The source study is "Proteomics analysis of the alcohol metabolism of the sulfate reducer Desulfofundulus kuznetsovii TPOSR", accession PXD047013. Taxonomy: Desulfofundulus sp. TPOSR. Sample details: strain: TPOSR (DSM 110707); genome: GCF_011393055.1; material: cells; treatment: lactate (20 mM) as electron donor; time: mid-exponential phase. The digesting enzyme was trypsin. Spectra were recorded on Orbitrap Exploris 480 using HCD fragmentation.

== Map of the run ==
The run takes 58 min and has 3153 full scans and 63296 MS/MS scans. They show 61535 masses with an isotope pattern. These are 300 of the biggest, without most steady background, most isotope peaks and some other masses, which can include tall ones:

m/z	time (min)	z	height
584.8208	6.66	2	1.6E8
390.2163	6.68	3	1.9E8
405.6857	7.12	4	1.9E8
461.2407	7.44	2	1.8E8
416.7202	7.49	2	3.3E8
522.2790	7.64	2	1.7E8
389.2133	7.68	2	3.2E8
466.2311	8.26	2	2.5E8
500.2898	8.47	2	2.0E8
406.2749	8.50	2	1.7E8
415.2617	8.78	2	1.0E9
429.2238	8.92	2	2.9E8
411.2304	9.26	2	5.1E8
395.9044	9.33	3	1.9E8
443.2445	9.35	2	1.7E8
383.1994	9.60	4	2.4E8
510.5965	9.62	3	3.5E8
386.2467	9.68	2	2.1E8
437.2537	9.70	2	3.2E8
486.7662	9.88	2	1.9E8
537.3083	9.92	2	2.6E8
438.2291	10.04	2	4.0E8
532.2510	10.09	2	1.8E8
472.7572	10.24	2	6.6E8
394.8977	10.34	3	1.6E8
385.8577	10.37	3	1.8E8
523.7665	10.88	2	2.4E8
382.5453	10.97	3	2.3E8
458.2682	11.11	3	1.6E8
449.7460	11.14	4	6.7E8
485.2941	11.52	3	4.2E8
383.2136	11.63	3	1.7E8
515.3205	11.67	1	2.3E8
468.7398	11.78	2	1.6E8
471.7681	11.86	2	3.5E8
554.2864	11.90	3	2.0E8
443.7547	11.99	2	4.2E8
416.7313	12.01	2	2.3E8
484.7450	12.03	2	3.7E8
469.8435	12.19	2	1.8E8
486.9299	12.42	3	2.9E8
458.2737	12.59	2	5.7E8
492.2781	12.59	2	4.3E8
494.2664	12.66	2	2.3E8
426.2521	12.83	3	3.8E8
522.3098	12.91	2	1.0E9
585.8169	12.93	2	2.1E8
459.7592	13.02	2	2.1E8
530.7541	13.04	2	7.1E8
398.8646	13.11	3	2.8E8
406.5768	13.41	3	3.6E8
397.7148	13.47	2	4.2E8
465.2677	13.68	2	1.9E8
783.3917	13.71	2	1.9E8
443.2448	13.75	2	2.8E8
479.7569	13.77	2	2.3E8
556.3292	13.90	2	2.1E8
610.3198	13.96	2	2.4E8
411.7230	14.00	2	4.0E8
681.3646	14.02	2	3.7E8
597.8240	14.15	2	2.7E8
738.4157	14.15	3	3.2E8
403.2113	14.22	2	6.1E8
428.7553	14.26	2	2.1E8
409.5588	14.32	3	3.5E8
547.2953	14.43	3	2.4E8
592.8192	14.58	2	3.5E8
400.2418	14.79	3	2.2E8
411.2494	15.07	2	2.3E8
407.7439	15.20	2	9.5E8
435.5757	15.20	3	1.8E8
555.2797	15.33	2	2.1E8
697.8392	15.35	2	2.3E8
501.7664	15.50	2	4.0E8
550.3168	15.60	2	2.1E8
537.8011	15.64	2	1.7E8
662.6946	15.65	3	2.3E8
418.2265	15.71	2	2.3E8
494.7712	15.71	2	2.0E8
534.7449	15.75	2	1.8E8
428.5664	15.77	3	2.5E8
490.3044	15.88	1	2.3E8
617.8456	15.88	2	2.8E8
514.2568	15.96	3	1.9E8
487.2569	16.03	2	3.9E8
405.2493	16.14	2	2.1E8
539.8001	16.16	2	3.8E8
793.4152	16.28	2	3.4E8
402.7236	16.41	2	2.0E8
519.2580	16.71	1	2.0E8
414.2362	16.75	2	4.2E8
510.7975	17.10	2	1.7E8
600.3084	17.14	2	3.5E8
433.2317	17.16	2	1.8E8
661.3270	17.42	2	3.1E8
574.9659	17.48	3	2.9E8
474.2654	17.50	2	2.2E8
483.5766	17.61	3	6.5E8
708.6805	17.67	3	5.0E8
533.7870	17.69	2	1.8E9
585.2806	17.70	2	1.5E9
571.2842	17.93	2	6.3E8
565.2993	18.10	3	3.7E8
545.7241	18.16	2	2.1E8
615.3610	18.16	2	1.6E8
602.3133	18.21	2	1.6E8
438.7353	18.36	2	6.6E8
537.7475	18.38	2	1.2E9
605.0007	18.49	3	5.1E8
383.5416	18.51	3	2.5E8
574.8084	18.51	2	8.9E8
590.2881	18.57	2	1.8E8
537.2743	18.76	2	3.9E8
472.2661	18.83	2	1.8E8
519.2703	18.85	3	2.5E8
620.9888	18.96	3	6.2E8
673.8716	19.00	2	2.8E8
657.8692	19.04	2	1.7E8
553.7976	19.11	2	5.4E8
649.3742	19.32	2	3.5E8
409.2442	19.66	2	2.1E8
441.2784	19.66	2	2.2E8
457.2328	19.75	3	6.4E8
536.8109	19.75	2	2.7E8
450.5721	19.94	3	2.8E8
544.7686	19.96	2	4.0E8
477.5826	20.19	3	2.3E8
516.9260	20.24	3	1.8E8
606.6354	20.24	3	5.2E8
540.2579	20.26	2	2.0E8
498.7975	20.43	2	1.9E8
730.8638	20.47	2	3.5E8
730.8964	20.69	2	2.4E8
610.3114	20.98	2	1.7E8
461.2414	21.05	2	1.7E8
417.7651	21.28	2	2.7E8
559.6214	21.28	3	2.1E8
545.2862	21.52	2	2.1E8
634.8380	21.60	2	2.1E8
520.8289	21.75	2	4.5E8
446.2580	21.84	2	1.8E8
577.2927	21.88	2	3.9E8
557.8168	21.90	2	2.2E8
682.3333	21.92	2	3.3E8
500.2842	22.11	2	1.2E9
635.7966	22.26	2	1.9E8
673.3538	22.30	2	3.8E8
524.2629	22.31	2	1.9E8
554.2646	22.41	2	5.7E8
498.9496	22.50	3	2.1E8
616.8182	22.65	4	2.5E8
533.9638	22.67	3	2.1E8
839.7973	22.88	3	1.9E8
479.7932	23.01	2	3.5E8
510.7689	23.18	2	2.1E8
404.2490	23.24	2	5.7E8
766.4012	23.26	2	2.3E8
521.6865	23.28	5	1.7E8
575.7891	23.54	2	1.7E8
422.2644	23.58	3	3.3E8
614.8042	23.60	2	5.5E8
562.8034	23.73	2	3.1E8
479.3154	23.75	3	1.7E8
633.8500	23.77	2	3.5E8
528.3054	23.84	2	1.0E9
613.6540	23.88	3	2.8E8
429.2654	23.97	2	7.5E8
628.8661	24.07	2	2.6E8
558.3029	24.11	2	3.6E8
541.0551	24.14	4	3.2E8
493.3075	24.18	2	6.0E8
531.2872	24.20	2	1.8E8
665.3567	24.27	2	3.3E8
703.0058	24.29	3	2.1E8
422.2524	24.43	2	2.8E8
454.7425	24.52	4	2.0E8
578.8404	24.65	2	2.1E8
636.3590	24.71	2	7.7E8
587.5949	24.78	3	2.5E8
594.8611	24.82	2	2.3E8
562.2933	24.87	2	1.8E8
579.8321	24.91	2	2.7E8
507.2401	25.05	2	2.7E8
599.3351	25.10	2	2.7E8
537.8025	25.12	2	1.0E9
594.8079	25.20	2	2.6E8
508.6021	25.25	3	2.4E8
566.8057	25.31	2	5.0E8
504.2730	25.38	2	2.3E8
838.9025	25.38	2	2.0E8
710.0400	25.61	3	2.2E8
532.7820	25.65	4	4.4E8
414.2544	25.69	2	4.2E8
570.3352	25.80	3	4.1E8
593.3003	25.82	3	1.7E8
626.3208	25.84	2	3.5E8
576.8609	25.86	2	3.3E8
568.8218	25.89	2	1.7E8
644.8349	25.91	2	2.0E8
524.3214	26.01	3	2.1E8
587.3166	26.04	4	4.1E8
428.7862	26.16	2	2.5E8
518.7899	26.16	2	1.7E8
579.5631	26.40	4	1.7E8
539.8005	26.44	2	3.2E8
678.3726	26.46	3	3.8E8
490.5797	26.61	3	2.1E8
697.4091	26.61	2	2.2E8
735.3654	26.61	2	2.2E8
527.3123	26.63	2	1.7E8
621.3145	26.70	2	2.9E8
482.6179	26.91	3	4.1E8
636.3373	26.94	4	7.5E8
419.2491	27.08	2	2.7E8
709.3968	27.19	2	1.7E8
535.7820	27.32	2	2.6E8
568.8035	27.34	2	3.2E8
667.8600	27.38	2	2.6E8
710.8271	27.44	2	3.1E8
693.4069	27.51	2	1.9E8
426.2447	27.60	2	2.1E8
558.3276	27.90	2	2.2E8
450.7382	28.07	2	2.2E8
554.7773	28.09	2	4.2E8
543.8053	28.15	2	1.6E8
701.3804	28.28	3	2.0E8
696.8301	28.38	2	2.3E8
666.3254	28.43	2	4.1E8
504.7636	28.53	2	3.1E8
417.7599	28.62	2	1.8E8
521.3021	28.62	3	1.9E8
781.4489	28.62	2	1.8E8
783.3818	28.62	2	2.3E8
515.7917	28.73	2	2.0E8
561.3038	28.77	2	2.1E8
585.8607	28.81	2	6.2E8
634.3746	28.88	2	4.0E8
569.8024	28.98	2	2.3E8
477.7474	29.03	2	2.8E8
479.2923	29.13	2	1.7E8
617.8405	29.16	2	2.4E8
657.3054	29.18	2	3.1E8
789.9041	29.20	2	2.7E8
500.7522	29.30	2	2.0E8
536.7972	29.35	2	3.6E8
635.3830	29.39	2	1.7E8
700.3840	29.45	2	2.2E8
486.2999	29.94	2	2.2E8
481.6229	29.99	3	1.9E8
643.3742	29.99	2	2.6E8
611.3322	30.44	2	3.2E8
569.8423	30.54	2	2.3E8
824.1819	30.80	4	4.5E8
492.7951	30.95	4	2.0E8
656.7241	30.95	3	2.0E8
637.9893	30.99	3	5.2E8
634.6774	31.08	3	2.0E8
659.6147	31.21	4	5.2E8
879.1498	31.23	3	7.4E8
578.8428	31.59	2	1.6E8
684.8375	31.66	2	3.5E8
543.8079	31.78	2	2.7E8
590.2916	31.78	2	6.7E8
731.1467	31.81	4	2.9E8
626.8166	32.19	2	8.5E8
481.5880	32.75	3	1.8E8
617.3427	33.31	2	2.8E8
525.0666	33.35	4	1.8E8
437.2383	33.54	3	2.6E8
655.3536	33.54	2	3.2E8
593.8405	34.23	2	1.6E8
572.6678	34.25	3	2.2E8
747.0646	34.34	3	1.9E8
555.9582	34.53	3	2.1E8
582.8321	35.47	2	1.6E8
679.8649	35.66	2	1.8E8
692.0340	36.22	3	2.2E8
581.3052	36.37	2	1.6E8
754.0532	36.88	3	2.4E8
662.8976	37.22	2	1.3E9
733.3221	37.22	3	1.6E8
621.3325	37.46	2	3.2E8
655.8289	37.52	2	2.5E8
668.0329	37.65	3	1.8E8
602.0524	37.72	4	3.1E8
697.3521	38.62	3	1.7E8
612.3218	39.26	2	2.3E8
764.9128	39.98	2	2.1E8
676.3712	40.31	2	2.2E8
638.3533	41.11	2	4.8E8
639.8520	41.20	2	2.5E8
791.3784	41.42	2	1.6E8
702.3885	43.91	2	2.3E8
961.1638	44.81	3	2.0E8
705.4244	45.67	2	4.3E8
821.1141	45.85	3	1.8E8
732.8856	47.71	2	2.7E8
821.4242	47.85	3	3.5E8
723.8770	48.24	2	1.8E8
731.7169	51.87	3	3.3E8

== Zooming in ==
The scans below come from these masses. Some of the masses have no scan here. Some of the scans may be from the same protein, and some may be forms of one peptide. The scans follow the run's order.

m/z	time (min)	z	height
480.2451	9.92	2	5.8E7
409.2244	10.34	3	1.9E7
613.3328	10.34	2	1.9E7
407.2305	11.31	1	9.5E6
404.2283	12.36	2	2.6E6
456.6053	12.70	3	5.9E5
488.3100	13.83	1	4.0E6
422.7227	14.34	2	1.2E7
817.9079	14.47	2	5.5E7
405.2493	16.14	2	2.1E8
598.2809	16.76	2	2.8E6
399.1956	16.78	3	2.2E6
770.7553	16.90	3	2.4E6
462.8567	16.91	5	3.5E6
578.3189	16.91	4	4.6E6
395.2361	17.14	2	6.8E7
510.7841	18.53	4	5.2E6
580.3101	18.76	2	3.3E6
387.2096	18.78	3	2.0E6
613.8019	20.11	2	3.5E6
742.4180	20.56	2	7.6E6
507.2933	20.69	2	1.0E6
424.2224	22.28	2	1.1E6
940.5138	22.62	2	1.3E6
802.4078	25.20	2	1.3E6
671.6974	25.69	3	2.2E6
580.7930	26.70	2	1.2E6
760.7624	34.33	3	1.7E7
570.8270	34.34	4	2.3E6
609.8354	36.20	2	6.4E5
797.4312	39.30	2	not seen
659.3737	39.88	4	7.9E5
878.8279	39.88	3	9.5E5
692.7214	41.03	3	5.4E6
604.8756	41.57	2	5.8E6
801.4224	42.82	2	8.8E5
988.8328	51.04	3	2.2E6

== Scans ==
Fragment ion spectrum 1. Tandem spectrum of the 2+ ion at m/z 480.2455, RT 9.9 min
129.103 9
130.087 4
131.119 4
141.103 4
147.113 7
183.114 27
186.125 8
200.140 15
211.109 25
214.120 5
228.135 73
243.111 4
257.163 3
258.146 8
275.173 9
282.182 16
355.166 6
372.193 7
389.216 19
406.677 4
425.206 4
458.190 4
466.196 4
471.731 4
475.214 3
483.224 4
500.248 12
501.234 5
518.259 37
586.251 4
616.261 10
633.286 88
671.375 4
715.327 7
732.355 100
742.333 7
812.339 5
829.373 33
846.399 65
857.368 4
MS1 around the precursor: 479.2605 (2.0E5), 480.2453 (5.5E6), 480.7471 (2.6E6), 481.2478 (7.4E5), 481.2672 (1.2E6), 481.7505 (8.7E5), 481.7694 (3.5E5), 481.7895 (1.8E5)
First choice: LNVDENQK
Chance of being right: 99%
Could also be: n/a
Peaks accounted for:
129.103	y1-H2O
130.087	y1-NH3
147.113	y1
186.125	NV-CO internal
200.140	a2
211.109	b2-NH3
214.120	NV internal
228.135	b2
243.111	NQ internal
257.163	y2-H2O
258.146	y2-NH3
275.173	y2
372.193	y3-NH3
389.216	y3
425.206	b4-NH3
458.190	NVDE internal
471.731	parent-NH3++
500.248	y4-H2O
501.234	y4-NH3
518.259	y4
616.261	y5-NH3
633.286	y5
715.327	y6-NH3
732.355	y6
829.373	y7-NH3
846.399	y7

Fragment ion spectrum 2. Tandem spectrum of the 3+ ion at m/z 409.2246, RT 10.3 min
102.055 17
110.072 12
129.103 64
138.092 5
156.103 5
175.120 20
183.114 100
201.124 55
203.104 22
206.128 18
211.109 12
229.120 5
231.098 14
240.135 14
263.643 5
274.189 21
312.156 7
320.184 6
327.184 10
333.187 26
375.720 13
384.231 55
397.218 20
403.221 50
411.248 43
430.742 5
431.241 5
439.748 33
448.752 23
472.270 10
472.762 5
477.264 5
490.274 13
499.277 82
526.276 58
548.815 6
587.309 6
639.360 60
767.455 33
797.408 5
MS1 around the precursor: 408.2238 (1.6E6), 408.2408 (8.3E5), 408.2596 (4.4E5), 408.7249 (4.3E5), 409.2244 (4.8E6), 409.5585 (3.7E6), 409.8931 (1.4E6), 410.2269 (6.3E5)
First choice: EVTEKIS[Formyl]HVR
Chance of being right: 90%
Could also be: n/a
Peaks accounted for:
102.055	a1
110.072	immonium H
175.120	y1
201.124	a2
203.104	TE-CO internal
206.128	y3++
211.109	b2-H2O
229.120	b2
231.098	TE internal
263.643	y4++
274.189	y2
312.156	b3-H2O
320.184	y5++
333.187	y8+++
375.720	y6-NH3++
384.231	y6++
403.221	parent-H2O+++
411.248	y3
439.748	y7-H2O++
448.752	y7++
490.274	y8-H2O++
499.277	y8++
526.276	y4
548.815	y9++
587.309	b5
639.360	y5
767.455	y6
797.408	b7-H2O

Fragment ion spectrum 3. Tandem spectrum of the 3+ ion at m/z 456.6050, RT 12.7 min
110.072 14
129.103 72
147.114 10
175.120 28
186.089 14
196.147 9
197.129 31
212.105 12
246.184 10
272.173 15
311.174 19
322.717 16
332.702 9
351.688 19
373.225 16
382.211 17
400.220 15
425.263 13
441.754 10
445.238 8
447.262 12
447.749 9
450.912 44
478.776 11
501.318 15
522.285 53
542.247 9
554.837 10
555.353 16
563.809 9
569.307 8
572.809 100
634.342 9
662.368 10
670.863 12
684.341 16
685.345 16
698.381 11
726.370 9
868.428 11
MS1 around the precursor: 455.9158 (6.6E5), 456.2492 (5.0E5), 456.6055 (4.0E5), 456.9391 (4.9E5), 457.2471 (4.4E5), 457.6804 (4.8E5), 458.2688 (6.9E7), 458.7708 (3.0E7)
First choice: MKILAINGSHRK
Chance of being right: 90%
Could also be: n/a
Peaks accounted for:
110.072	immonium H
129.103	y1-H2O
147.114	y1
373.225	b3
441.754	y8++
554.837	y10++
698.381	y6

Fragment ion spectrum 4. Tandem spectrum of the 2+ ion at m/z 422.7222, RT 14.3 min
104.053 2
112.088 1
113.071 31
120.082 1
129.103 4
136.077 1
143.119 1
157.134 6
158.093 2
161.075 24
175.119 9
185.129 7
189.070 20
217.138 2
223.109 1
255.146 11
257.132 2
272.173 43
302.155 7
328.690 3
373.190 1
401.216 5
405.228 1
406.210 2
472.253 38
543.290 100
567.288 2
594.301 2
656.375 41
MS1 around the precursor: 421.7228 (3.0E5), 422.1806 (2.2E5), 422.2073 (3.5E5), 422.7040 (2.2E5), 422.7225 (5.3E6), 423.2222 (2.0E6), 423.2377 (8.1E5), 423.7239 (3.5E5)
First choice: GMIAAEPR
Chance of being right: 99%
Could also be: n/a
Peaks accounted for:
104.053	immonium M
112.088	immonium R-NH3
157.134	IA-CO internal
158.093	y1-NH3
161.075	a2
175.119	y1
185.129	IA internal
189.070	b2
255.146	y2-NH3
272.173	y2
302.155	b3
328.690	y6++
373.190	b4
401.216	y3
472.253	y4
543.290	y5
656.375	y6

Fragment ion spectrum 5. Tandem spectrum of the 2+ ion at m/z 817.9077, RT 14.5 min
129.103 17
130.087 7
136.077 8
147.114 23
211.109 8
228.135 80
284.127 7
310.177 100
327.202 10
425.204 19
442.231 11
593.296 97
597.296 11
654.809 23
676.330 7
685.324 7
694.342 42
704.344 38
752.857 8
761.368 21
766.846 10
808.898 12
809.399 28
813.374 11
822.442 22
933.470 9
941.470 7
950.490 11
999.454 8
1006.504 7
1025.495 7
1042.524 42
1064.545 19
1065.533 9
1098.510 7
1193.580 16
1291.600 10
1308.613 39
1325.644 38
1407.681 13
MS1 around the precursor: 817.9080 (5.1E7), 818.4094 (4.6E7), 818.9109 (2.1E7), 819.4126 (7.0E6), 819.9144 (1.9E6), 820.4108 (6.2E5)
Against scan 1, this peptide measures about 675.32 Da heavier. Shared peaks include scan 1's b2 and y1. Moved by the same mass: scan 1's y2 to 950.490 (y8 here), y3 to 1064.545 (y9 here), y4 to 1193.580 (y10 here), y5 to 1308.613 (y11 here), y6 to 1407.681 (y12 here).
First choice: LNVDENQKTPADYK
Chance of being right: 99%
Could also be: n/a
Peaks accounted for:
129.103	y1-H2O
130.087	y1-NH3
136.077	immonium Y
147.114	y1
211.109	b2-NH3
228.135	b2
284.127	PAD internal
310.177	y2
327.202	b3
425.204	y3
442.231	b4
593.296	y5
597.296	y10++
654.809	y11++
676.330	y6-H2O
685.324	b6
694.342	y6
704.344	y12++
752.857	y13-NH3++
761.368	y13++
808.898	parent-H2O++
809.399	parent-NH3++
813.374	b7
822.442	y7
933.470	y8-NH3
941.470	b8
950.490	y8
1025.495	b9-NH3
1042.524	b9
1064.545	y9
1193.580	y10
1291.600	y11-NH3
1308.613	y11
1325.644	b12
1407.681	y12

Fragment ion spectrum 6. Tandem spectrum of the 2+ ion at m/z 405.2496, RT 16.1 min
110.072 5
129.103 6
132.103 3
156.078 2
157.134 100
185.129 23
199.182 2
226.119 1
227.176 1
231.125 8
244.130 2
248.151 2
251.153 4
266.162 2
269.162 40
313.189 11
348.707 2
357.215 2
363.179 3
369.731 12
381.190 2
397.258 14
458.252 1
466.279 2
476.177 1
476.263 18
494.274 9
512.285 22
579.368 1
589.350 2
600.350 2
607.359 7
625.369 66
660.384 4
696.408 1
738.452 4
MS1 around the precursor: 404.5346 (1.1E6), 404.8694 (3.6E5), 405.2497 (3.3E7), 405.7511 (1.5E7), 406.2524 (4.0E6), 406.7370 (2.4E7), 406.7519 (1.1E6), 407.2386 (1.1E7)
First choice: AILDKHL
Chance of being right: 99%
Could also be: n/a
Peaks accounted for:
110.072	immonium H
132.103	y1
157.134	a2
185.129	b2
199.182	IL-CO internal
227.176	IL internal
244.130	DK internal
251.153	y2-H2O
266.162	KH internal
269.162	y2
313.189	y5++
357.215	LDK internal
369.731	y6++
381.190	DKH internal
397.258	y3
494.274	y4-H2O
512.285	y4
607.359	y5-H2O
625.369	y5
660.384	b6-H2O
738.452	y6

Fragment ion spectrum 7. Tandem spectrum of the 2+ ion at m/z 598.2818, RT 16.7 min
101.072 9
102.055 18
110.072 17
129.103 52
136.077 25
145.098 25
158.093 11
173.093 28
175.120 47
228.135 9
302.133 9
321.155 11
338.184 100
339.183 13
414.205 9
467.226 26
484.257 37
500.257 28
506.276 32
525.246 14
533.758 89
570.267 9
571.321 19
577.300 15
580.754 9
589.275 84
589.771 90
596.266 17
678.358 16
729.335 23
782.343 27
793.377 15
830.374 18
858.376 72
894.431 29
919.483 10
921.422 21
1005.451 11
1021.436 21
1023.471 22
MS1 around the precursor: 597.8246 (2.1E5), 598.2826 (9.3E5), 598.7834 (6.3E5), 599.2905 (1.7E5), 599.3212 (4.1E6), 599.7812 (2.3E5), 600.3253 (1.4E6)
First choice: EQRWEEYR
Chance of being right: 99%
Could also be: n/a
Peaks accounted for:
101.072	immonium Q
102.055	a1
136.077	immonium Y
158.093	y1-NH3
175.120	y1
321.155	y2-NH3
338.184	y2
414.205	b3
467.226	y3
525.246	y7-NH3++
533.758	y7++
589.275	parent-H2O++
589.771	parent-NH3++
596.266	y4
729.335	b5
782.343	y5
858.376	b6
921.422	y6-NH3
1021.436	b7

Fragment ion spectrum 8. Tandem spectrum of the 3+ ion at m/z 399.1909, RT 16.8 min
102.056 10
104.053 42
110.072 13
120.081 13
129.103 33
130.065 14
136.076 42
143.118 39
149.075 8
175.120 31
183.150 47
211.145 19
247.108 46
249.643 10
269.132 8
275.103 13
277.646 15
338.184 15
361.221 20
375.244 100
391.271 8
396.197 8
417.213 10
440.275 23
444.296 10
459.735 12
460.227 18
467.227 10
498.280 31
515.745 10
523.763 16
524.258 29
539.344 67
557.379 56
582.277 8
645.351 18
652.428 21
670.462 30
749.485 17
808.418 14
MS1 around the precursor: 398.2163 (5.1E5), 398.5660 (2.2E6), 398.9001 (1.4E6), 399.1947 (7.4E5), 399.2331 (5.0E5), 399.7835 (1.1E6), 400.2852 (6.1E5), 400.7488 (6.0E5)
Same neutral mass as scan 7, at another charge and at about the same time. Recurring here: that scan's y1, y2 and y3.
First choice: EQRWEEYR
Chance of being right: 90%
Could also be: n/a
Peaks accounted for:
102.056	a1
136.076	immonium Y
175.120	y1
338.184	y2
396.197	b3-H2O
467.227	y3
582.277	b4-H2O

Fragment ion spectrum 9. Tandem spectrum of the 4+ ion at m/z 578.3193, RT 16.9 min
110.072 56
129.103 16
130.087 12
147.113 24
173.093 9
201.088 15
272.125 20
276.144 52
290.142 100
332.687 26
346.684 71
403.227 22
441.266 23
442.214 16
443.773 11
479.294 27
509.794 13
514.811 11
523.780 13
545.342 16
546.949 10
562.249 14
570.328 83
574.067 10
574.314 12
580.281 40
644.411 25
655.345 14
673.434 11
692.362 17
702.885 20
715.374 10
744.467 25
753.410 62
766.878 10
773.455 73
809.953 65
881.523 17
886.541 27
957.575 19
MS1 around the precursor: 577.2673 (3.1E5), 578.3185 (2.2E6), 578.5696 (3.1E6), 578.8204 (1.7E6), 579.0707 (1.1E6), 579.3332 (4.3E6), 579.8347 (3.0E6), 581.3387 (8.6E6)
First choice: NRGNHIITSAVEHHAVLNTVK
Chance of being right: 99%
Could also be: n/a
Peaks accounted for:
110.072	immonium H
129.103	y1-H2O
130.087	y1-NH3
147.113	y1
290.142	b5++
346.684	b6++
403.227	b7++
441.266	y8++
442.214	b4
509.794	y9++
523.780	b10-H2O++
562.249	b5-NH3
574.067	parent-NH3++++
574.314	y10++
655.345	b18+++
673.434	y6
692.362	b6
702.885	y13++
715.374	b13++
744.467	y7
753.410	y14++
809.953	y15++
881.523	y8

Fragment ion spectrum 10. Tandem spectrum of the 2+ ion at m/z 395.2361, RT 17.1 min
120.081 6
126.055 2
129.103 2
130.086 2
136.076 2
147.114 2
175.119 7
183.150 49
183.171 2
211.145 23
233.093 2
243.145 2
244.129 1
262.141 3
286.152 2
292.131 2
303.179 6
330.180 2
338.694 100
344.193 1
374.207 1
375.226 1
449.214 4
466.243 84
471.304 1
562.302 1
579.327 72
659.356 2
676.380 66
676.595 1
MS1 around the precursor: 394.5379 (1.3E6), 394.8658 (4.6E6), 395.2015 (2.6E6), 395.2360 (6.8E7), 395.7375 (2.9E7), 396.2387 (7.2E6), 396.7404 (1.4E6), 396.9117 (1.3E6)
First choice: no reliable match

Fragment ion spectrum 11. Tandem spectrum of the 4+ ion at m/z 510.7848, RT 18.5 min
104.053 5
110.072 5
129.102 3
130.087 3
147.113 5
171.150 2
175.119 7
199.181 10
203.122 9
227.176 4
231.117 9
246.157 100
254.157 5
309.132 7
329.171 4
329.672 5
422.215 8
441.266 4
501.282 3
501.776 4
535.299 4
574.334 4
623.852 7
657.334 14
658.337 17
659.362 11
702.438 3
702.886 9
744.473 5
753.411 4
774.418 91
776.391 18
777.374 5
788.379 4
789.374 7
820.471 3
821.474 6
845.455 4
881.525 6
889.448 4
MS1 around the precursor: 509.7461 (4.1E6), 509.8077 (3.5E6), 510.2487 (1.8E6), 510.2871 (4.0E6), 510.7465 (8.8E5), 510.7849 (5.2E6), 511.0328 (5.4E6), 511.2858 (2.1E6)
Relative to scan 9, the neutral mass is about 270.14 Da lighter. Shared peaks include scan 9's y1, y8, y8++, y13++ and y14++. Moved by the same mass: that scan's b6 to 422.215 (b4 here).
First choice: GNHIITSAVEHHAVLNTVK
Chance of being right: 99%
Could also be: n/a
Peaks accounted for:
110.072	immonium H
129.102	y1-H2O
130.087	y1-NH3
147.113	y1
309.132	b3
422.215	b4
441.266	y8++
501.282	y9-NH3++
535.299	b5
623.852	y11++
702.886	y13++
753.411	y14++
881.525	y8

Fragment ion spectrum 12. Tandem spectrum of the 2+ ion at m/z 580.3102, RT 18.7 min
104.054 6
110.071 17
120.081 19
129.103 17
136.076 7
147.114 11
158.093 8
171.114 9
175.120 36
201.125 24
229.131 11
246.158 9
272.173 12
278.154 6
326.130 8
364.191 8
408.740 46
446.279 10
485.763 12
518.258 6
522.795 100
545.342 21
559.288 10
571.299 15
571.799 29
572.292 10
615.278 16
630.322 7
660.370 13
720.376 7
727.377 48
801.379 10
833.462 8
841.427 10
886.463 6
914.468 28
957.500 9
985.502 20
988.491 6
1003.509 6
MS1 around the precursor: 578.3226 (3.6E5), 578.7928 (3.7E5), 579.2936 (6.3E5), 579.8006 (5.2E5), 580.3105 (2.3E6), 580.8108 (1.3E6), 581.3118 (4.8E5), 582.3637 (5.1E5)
First choice: DLDRDVSLAR
Chance of being right: 99%
Could also be: n/a
Peaks accounted for:
158.093	y1-NH3
175.120	y1
201.125	a2
229.131	y2-NH3
246.158	y2
408.740	y7++
446.279	y4
522.795	y9++
545.342	y5
571.299	parent-H2O++
571.799	parent-NH3++
615.278	b5
660.370	y6
801.379	b7
886.463	a8
914.468	b8
957.500	a9
985.502	b9
Probable second peptide in the scan: VAFNPAGEPTR [z=2] - b2 171.114, y5 559.288, y6 630.322, y7 727.377, y9 988.491

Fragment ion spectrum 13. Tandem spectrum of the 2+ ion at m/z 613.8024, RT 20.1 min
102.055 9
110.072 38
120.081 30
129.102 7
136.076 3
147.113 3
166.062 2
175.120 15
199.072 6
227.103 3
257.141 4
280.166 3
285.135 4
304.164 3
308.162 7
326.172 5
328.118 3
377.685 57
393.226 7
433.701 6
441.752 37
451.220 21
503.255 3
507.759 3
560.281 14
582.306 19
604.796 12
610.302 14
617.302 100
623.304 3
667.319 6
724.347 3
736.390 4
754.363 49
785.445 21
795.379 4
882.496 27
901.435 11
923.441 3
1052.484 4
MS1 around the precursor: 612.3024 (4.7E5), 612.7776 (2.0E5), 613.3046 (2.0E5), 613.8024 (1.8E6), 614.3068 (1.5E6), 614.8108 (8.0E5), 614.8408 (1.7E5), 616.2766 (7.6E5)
First choice: [Gln->pyro-Glu]-QTLFHGGAQER
Chance of being right: 99%
Could also be: n/a
Peaks accounted for:
102.055	immonium E
110.072	immonium H
120.081	immonium F
175.120	y1
257.141	FH-CO internal
285.135	FH internal
304.164	y2
308.162	b3-H2O
326.172	b3
377.685	y7++
451.220	y8++
503.255	y4
507.759	y9++
560.281	y5
582.306	a5
604.796	parent-H2O++
610.302	b5
617.302	y6
667.319	b6
724.347	b7
754.363	y7
795.379	b8
901.435	y8
923.441	b9
1052.484	b10

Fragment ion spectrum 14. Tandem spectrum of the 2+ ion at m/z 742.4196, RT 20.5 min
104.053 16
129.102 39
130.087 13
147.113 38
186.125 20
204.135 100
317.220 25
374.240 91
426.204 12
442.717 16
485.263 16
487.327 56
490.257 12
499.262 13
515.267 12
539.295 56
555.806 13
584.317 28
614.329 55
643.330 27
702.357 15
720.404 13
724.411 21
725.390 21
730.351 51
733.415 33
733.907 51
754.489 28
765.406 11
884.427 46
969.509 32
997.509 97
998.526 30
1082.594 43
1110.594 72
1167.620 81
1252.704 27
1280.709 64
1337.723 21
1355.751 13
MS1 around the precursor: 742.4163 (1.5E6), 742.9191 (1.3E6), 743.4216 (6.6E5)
First choice: RAGTENTPGIIGLGK
Chance of being right: 99%
Could also be: n/a
Peaks accounted for:
129.102	y1-H2O
130.087	y1-NH3
147.113	y1
186.125	y2-H2O
204.135	y2
317.220	y3
374.240	y4
442.717	b9++
487.327	y5
490.257	b10-H2O++
499.262	b10++
515.267	b5
555.806	b11++
584.317	b12++
702.357	a7
730.351	b7
733.415	parent-H2O++
733.907	parent-NH3++
754.489	y8
884.427	b9
997.509	b10
1082.594	a11
1110.594	b11
1167.620	b12
1252.704	a13
1280.709	b13
1337.723	b14

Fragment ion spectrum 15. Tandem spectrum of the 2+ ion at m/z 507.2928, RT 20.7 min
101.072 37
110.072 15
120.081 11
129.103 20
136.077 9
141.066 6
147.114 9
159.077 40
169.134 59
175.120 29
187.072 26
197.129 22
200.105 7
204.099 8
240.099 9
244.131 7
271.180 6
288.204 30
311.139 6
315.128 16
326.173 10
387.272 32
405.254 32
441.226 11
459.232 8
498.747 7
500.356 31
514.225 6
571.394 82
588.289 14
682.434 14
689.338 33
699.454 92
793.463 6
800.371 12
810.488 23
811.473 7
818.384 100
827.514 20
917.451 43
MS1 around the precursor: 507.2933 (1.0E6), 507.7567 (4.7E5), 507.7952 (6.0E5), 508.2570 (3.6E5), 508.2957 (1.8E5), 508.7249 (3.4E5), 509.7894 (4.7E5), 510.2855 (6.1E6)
First choice: DAQQALVIR
Chance of being right: 99%
Could also be: n/a
Peaks accounted for:
101.072	immonium Q
159.077	a2
175.120	y1
187.072	b2
200.105	AQ internal
271.180	y2-NH3
288.204	y2
315.128	b3
387.272	y3
500.356	y4
514.225	b5
571.394	y5
699.454	y6
810.488	y7-NH3
827.514	y7

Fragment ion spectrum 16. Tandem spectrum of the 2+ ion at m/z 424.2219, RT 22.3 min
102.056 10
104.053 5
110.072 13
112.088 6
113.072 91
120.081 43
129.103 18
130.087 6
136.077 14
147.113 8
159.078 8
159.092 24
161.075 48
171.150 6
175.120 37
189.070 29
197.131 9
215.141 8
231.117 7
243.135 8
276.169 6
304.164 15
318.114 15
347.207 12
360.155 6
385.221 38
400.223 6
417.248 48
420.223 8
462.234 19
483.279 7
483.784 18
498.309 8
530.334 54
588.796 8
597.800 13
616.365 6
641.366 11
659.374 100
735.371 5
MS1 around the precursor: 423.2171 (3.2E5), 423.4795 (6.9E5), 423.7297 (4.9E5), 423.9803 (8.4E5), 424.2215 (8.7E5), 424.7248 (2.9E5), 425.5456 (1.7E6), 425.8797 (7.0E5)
First choice: GMEILER
Chance of being right: 99%
Could also be: n/a
Peaks accounted for:
102.056	immonium E
104.053	immonium M
112.088	immonium R-NH3
161.075	a2
175.120	y1
189.070	b2
215.141	EI-CO internal
243.135	EI internal
304.164	y2
318.114	b3
400.223	y3-NH3
417.248	y3
530.334	y4
641.366	y5-H2O
659.374	y5

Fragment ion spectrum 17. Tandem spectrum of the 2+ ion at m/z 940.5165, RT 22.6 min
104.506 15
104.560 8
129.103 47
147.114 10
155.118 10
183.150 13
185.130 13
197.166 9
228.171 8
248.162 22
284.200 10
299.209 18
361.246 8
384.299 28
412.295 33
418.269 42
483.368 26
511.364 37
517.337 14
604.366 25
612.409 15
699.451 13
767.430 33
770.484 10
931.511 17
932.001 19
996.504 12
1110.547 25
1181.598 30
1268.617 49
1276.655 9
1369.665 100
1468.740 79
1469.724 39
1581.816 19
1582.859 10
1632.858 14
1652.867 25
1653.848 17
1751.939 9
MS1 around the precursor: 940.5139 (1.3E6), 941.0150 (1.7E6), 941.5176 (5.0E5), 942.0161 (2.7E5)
First choice: K[Acetyl]KYAAELHLVHWNTK
Chance of being right: 40%
Could also be: KK[Acetyl]YAAELHLVHWNTK (10%)
Peaks accounted for (best match):
129.103	y1-H2O
147.114	y1
248.162	y2
299.209	b2
931.511	parent-H2O++
932.001	parent-NH3++
1276.655	y10
1581.816	y13
1632.858	b13

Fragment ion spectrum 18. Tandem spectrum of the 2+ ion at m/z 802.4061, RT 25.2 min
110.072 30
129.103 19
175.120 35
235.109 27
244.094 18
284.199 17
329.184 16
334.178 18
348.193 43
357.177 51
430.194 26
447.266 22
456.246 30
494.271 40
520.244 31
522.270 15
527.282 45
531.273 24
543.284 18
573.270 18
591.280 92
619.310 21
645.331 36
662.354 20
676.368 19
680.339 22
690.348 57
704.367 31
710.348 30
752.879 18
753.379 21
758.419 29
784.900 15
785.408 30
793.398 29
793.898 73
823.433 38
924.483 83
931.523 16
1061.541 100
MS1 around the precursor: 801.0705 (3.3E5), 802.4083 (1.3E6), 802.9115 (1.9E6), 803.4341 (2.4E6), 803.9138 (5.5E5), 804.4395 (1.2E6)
First choice: VSENIHTLTDATFR
Chance of being right: 90%
Could also be: n/a
Peaks accounted for:
110.072	immonium H
175.120	y1
244.094	EN internal
357.177	ENI internal
430.194	b4
494.271	y4
522.270	y9-H2O++
531.273	y9++
543.284	b5
680.339	b6
710.348	y6
752.879	y13++
753.379	y13++ M+1
793.398	parent-H2O++
793.898	parent-NH3++
823.433	y7
924.483	y8
1061.541	y9

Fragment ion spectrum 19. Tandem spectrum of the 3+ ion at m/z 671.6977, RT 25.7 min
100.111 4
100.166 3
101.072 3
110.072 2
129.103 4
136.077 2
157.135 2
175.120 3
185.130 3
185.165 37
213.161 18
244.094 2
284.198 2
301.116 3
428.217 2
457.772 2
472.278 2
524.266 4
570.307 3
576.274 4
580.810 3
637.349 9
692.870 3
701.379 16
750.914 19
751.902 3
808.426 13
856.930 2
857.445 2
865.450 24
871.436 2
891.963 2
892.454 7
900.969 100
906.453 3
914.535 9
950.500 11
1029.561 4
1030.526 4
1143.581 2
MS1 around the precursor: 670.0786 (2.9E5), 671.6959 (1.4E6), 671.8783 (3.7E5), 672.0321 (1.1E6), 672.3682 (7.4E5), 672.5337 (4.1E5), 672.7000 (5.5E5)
First choice: LVANDVQLITVRDENSAR
Chance of being right: 99%
Could also be: n/a
Peaks accounted for:
101.072	immonium Q
175.120	y1
185.165	a2
213.161	b2
244.094	EN internal
284.198	b3
301.116	AND internal
524.266	y9++
576.274	y5
580.810	y10++
637.349	y11++
692.870	y12-NH3++
701.379	y12++
750.914	y13++
808.426	y14++
856.930	y15-NH3++
865.450	y15++
891.963	y16-H2O++
892.454	y16-NH3++
900.969	y16++
950.500	y17++
1143.581	y10-NH3

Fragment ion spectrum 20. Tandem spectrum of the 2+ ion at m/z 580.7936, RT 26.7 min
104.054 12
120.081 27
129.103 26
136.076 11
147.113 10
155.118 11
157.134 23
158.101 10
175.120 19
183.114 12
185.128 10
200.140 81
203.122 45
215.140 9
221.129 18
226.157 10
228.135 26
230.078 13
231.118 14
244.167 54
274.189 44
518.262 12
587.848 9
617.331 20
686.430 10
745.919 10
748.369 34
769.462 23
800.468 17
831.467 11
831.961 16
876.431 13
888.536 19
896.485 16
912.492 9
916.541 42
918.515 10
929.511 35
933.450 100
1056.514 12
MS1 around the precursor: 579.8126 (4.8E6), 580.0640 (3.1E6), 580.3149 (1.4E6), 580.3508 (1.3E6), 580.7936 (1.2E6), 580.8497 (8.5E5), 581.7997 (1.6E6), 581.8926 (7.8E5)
First choice: NLGQMVEDVR
Chance of being right: 99%
Could also be: n/a
Peaks accounted for:
104.054	immonium M
175.120	y1
200.140	a2
203.122	MV-CO internal
228.135	b2
231.118	MV internal
274.189	y2
518.262	y4
617.331	y5
748.369	y6
876.431	y7
933.450	y8

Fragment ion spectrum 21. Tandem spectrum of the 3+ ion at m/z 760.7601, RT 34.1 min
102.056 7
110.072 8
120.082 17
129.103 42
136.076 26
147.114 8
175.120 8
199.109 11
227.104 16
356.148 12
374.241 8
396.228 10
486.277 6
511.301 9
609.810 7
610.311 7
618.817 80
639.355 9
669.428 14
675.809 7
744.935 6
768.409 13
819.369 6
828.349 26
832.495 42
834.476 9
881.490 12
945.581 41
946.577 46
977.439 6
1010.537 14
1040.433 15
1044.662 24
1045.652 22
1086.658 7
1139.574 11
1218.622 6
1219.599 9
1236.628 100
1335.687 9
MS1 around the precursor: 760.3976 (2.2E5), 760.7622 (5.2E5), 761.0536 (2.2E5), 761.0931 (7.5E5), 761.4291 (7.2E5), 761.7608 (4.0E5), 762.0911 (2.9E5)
First choice: KLINSLYIVPEELEQHNLK
Chance of being right: 99%
Could also be: n/a
Peaks accounted for:
102.056	immonium E
110.072	immonium H
129.103	y1-H2O
136.076	immonium Y
147.114	y1
199.109	PE-CO internal
227.104	PE internal
356.148	PEE internal
374.241	y3
511.301	y4
609.810	y10-H2O++
610.311	y10-H2O++ M+1
618.817	y10++
639.355	y5
669.428	b6
768.409	y6
832.495	b7
881.490	y7
945.581	b8
946.577	b8 M+1
1010.537	y8
1139.574	y9
1218.622	y10-H2O
1219.599	y10-NH3
1236.628	y10
1335.687	y11

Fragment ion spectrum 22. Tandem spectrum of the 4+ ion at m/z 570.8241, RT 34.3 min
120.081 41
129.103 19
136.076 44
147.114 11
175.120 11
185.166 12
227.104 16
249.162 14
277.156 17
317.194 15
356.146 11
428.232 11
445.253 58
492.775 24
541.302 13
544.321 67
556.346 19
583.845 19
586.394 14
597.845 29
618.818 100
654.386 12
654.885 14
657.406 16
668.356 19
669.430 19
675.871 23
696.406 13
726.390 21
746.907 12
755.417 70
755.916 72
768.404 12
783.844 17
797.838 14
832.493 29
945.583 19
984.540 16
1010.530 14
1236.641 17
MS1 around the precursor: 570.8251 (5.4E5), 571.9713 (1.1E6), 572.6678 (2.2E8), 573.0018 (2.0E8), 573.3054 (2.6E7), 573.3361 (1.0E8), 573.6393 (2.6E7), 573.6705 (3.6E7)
The same neutral mass as scan 21, at another charge and at about the same time. The peaks in common include scan 21's b6, b7, b8, y1, y6, y8, y10 and y10++.
First choice: KLINSLYIVPEELEQHNLK
Chance of being right: 90%
Could also be: n/a
Peaks accounted for:
129.103	y1-H2O
136.076	immonium Y
147.114	y1
356.146	PEE internal
556.346	b5
618.818	y10++
668.356	y11++
669.430	b6
768.404	y6
832.493	b7
945.583	b8
1010.530	y8
1236.641	y10
Probable second peptide in the scan: VNIVLHGHNPILSDIIVQAAR [z=4] - y1 175.120, y3 317.194, y4 445.253, y5 544.321, y6 657.406, b9 984.540

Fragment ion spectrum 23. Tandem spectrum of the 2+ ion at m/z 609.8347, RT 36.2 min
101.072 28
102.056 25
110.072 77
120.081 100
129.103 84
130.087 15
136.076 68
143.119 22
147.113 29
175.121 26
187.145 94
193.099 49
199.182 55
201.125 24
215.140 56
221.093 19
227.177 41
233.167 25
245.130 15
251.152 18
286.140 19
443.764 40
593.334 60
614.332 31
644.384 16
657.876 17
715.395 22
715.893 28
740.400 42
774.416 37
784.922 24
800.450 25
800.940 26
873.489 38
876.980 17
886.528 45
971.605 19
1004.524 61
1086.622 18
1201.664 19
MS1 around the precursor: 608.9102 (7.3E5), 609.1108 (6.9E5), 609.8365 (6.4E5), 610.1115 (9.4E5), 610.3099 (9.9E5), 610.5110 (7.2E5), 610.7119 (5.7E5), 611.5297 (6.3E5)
First choice: TLMVWQLAEK
Chance of being right: 90%
Could also be: n/a
Peaks accounted for:
101.072	immonium Q
102.056	immonium E
129.103	y1-H2O
130.087	y1-NH3
147.113	y1
187.145	a2
215.140	b2
774.416	y6
873.489	y7
1004.524	y8

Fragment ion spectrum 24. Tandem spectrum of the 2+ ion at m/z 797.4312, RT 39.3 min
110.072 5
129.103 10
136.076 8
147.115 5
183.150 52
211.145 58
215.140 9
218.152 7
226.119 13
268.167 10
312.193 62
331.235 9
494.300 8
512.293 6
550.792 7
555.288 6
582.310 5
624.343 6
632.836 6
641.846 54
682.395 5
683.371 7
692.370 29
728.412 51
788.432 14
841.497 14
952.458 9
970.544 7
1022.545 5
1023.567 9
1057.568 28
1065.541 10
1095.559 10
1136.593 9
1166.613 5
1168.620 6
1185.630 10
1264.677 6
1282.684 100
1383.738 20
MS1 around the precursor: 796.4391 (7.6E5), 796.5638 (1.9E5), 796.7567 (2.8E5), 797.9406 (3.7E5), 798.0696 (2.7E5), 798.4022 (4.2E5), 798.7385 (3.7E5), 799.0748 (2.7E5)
First choice: PITPQSELPHYLAK
Chance of being right: 90%
Could also be: n/a
Peaks accounted for:
110.072	immonium H
129.103	y1-H2O
136.076	immonium Y
147.115	y1
183.150	a2
211.145	b2
215.140	IT internal
218.152	y2
226.119	PQ internal
312.193	b3
331.235	y3
494.300	y4
550.792	b10++
582.310	PHYLA internal
624.343	b6
632.836	y11-H2O++
641.846	y11++
683.371	y12-H2O++
692.370	y12++
728.412	y6
788.432	parent-H2O++
841.497	y7
970.544	y8
1057.568	y9
1185.630	y10
1264.677	y11-H2O
1282.684	y11
1383.738	y12

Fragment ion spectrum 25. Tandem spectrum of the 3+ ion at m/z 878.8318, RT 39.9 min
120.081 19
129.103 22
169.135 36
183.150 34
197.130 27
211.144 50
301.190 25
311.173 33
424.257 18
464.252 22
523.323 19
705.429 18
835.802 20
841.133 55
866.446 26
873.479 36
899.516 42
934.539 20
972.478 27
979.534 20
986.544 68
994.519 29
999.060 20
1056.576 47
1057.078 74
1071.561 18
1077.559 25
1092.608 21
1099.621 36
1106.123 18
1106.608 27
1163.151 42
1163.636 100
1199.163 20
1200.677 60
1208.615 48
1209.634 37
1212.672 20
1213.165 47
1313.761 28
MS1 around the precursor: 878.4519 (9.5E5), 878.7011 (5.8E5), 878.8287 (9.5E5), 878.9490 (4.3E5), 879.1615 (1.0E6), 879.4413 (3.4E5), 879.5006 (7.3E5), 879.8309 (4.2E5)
First choice: IPVNVDELNVDLLTISGHKIYGPK
Chance of being right: 90%
Could also be: n/a
Peaks accounted for:
129.103	y1-H2O
169.135	PV-CO internal
183.150	a2
197.130	PV internal
211.144	b2
301.190	y3
311.173	PVN internal
424.257	b4
464.252	y4
523.323	b5
705.429	y6
841.133	y23+++
899.516	y8
934.539	y17++
986.544	y9
994.519	b9
999.060	y18++
1056.576	y19++
1057.078	y19++ M+1
1099.621	y10
1106.123	y20++
1200.677	y11
1208.615	b11
1212.672	y22++
1213.165	y22++ M+1
1313.761	y12

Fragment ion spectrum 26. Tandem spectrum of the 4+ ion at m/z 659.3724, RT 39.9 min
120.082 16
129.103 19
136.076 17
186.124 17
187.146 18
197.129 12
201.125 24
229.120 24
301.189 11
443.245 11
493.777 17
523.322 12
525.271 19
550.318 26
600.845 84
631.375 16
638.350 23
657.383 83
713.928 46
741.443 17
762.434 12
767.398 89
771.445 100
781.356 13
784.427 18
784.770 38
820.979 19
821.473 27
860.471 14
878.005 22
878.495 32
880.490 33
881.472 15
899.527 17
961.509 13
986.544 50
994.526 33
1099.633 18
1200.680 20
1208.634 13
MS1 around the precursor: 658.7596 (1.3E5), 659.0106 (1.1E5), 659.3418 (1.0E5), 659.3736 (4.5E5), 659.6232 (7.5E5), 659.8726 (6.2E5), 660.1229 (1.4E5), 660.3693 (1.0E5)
The same neutral mass as scan 25, at another charge and at about the same time. Recurring here: that scan's b5, b9, b11, y3, y8, y9, y10 and y11.
First choice: IPVNVDELNVDLLTISGHKIYGPK
Chance of being right: 98%
Could also be: n/a
Peaks accounted for:
129.103	y1-H2O
136.076	immonium Y
197.129	PV internal
201.125	IS internal
229.120	DL internal
301.189	y3
493.777	y9++
523.322	b5
525.271	PVNVD internal
550.318	y10++
600.845	y11++
638.350	b6
657.383	y12++
713.928	y13++
762.434	y14-H2O++
767.398	b7
771.445	y14++
820.979	y15++
821.473	y15++ M+1
878.005	y16++
880.490	b8
899.527	y8
986.544	y9
994.526	b9
1099.633	y10
1200.680	y11
1208.634	b11

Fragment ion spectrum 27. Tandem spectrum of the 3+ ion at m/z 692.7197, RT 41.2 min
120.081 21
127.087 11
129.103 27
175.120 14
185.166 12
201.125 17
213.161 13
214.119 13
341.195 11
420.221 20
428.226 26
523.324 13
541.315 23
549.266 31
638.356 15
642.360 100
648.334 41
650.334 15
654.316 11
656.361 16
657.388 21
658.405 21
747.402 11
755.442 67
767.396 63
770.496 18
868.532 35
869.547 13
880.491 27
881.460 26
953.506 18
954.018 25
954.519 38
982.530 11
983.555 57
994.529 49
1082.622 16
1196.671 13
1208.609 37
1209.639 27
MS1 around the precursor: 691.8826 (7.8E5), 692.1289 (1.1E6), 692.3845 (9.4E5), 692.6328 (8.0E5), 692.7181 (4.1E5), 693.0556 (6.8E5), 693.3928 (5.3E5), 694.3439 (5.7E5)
Relative to scan 26, the neutral mass is about 558.32 Da lighter. Shared peaks include scan 26's b5, b6, b7, b8, b9 and b11. Moved by the same mass: that scan's y8 to 341.195 (y3 here), y9 to 428.226 (y4 here), y10 to 541.315 (y5 here), y11 to 642.360 (y6 here).
First choice: IPVNVDELNVDLLTISGHK
Chance of being right: 98%
Could also be: n/a
Peaks accounted for:
129.103	y1-H2O
201.125	IS internal
214.119	VN internal
341.195	y3
428.226	y4
523.324	b5
541.315	y5
638.356	b6
642.360	y6
654.316	PVNVDE internal
755.442	y7
767.396	b7
868.532	y8
880.491	b8
983.555	y9
994.529	b9
1082.622	y10
1196.671	y11
1208.609	b11
Probable second peptide in the scan: VLAEKDPGKLPWGELGVDIVVESTGR [z=4] - y1 175.120, b2 213.161, y4 420.221, y5 549.266, y6 648.334, b6 656.361, y7 747.402

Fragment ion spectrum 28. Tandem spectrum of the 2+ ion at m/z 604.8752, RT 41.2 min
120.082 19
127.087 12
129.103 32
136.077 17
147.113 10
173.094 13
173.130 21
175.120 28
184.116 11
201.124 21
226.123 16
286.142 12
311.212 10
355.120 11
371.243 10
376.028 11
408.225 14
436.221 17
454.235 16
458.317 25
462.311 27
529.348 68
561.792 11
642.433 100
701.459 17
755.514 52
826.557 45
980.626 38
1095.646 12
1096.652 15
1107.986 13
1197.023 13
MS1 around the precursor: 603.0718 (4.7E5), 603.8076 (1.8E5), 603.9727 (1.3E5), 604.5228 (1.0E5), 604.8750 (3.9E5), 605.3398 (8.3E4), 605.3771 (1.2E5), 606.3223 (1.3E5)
First choice: LDGPALLALAVR
Chance of being right: 99%
Could also be: n/a
Peaks accounted for:
175.120	y1
201.124	a2
286.142	b3
436.221	b5-H2O
454.235	b5
458.317	y4
462.311	y9++
529.348	y5
642.433	y6
755.514	y7
826.557	y8
980.626	y10
1095.646	y11
1096.652	y11 M+1

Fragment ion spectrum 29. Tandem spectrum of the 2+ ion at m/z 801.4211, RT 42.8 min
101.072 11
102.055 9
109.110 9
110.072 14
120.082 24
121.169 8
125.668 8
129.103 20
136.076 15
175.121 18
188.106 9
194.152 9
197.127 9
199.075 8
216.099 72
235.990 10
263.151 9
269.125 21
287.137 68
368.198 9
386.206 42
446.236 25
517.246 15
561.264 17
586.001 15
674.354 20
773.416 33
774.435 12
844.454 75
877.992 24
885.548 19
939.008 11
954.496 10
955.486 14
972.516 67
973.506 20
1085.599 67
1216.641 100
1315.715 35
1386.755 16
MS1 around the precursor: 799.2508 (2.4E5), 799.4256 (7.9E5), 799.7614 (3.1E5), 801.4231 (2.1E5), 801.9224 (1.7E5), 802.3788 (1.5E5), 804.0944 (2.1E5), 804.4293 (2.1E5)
First choice: NTAVMLQAVLDEAAR
Chance of being right: 99%
Could also be: n/a
Peaks accounted for:
101.072	immonium Q
102.055	immonium E
175.121	y1
188.106	a2
199.075	b2-NH3
216.099	b2
269.125	b3-H2O
287.137	b3
368.198	b4-H2O
386.206	b4
446.236	y4
517.246	b5
561.264	y5
674.354	y6
773.416	y7
844.454	y8
954.496	y9-H2O
955.486	y9-NH3
972.516	y9
1085.599	y10
1216.641	y11
1315.715	y12
1386.755	y13

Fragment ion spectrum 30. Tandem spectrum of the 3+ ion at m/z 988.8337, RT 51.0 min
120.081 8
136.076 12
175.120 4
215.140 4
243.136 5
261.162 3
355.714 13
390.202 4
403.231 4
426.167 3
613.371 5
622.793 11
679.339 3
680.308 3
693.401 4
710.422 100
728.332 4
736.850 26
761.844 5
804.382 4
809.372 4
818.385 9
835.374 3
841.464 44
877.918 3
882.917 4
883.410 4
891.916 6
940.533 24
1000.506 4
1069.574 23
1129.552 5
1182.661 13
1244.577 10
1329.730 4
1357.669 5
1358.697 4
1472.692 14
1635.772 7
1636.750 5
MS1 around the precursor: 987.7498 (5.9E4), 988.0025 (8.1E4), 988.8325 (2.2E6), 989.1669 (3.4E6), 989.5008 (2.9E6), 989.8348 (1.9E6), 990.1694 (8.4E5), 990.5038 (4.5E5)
First choice: unassigned

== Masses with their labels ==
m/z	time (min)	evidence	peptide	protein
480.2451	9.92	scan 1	LNVDENQK	Thioredoxin (A0A1M6IDZ2)
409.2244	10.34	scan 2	EVTEKIS[Formyl]HVR	iscS
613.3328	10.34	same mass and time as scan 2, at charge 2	EVTEKIS[Formyl]HVR	iscS
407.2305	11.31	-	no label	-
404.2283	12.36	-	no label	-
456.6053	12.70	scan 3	MKILAINGSHRK	Flavodoxin family protein (A0A6N7ILK0)
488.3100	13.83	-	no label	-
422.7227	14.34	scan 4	GMIAAEPR	panC
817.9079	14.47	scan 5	LNVDENQKTPADYK	Thioredoxin (A0A1M6IDZ2)
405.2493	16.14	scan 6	AILDKHL	Thioredoxin (A0A1M6IDZ2)
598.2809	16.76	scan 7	EQRWEEYR	2-oxoglutarate ferredoxin oxidoreductase subunit alpha (A0A1M6I7F4)
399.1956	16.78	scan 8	EQRWEEYR	2-oxoglutarate ferredoxin oxidoreductase subunit alpha (A0A1M6I7F4)
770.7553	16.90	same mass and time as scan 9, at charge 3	NRGNHIITSAVEHHAVLNTVK	iscS
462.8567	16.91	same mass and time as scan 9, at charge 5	NRGNHIITSAVEHHAVLNTVK	iscS
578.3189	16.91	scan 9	NRGNHIITSAVEHHAVLNTVK	iscS
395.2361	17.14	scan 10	no label	-
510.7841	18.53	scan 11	GNHIITSAVEHHAVLNTVK	iscS
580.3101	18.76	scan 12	DLDRDVSLAR	panC
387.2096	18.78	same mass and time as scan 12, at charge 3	DLDRDVSLAR	panC
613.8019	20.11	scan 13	[Gln->pyro-Glu]-QTLFHGGAQER	iscS
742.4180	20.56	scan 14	RAGTENTPGIIGLGK	iscS
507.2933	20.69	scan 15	DAQQALVIR	panC
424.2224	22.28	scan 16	GMEILER	Polysaccharide pyruvyl transferase CsaB (A0A1M6I1L0)
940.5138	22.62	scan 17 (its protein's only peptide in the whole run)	K[Acetyl]KYAAELHLVHWNTK (only a guess)	CA2 of Bos taurus, a contaminant, if the peptide is right (rests on one peptide)
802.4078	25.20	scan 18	VSENIHTLTDATFR	Thioredoxin (A0A1M6IDZ2)
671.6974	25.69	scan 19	LVANDVQLITVRDENSAR	Polysaccharide pyruvyl transferase CsaB (A0A1M6I1L0)
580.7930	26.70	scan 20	NLGQMVEDVR	2-oxoglutarate ferredoxin oxidoreductase subunit alpha (A0A1M6I7F4)
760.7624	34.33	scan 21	KLINSLYIVPEELEQHNLK	2-oxoglutarate ferredoxin oxidoreductase subunit alpha (A0A1M6I7F4)
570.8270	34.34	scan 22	KLINSLYIVPEELEQHNLK	2-oxoglutarate ferredoxin oxidoreductase subunit alpha (A0A1M6I7F4)
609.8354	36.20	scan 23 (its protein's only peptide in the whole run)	TLMVWQLAEK	Tungstate/molybdate binding protein (A0A1M6M7L8) (rests on one peptide)
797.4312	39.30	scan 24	PITPQSELPHYLAK	2-oxoglutarate ferredoxin oxidoreductase subunit alpha (A0A1M6I7F4)
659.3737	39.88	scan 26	IPVNVDELNVDLLTISGHKIYGPK	iscS
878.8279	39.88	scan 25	IPVNVDELNVDLLTISGHKIYGPK	iscS
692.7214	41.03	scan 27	IPVNVDELNVDLLTISGHK	iscS
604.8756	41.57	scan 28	LDGPALLALAVR	panC
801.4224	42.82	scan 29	NTAVMLQAVLDEAAR	a variant or close relative of Flavodoxin family protein (A0A6N7ILK0)
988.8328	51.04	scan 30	no label	-

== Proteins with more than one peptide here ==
- Scans 1, 5, 6 and 18: 4 peptides of Thioredoxin (SAMN02745219_02295, A0A1M6IDZ2, Desulfofundulus thermosubterraneus). These scans cover residues 21-34, 79-92 and 122-128 of its 128 residues.
- Scans 2, 9, 11, 13, 14, 25, 26 and 27: 7 peptides of Cysteine desulfurase IscS (iscS, A0A1M6IDC8, Desulfofundulus thermosubterraneus). These scans cover residues 89-109, 185-208, 223-233, 236-250 and 276-285 of its 408 residues.
- Scans 3 and 29: 2 peptides of Flavodoxin family protein (GFC01_00905, A0A6N7ILK0, Desulfofundulus thermobenzoicus) or of its close relatives.
- Scans 4, 12, 15 and 28: 4 peptides of Pantothenate synthetase (panC, A0A1M6DZG7, Desulfofundulus thermosubterraneus). These scans cover residues 74-83, 150-158, 229-236 and 256-267 of its 286 residues.
- Scans 7, 8, 20, 21, 22 and 24: 4 peptides of 2-oxoglutarate ferredoxin oxidoreductase subunit alpha (SAMN02745219_02230, A0A1M6I7F4, Desulfofundulus thermosubterraneus). These scans cover residues 28-41, 205-223, 235-242 and 306-315 of its 353 residues.
- Scans 16 and 19: 2 peptides of Polysaccharide pyruvyl transferase CsaB (SAMN02745219_02175, A0A1M6I1L0, Desulfofundulus thermosubterraneus). These scans cover residues 134-151 and 183-189 of its 418 residues.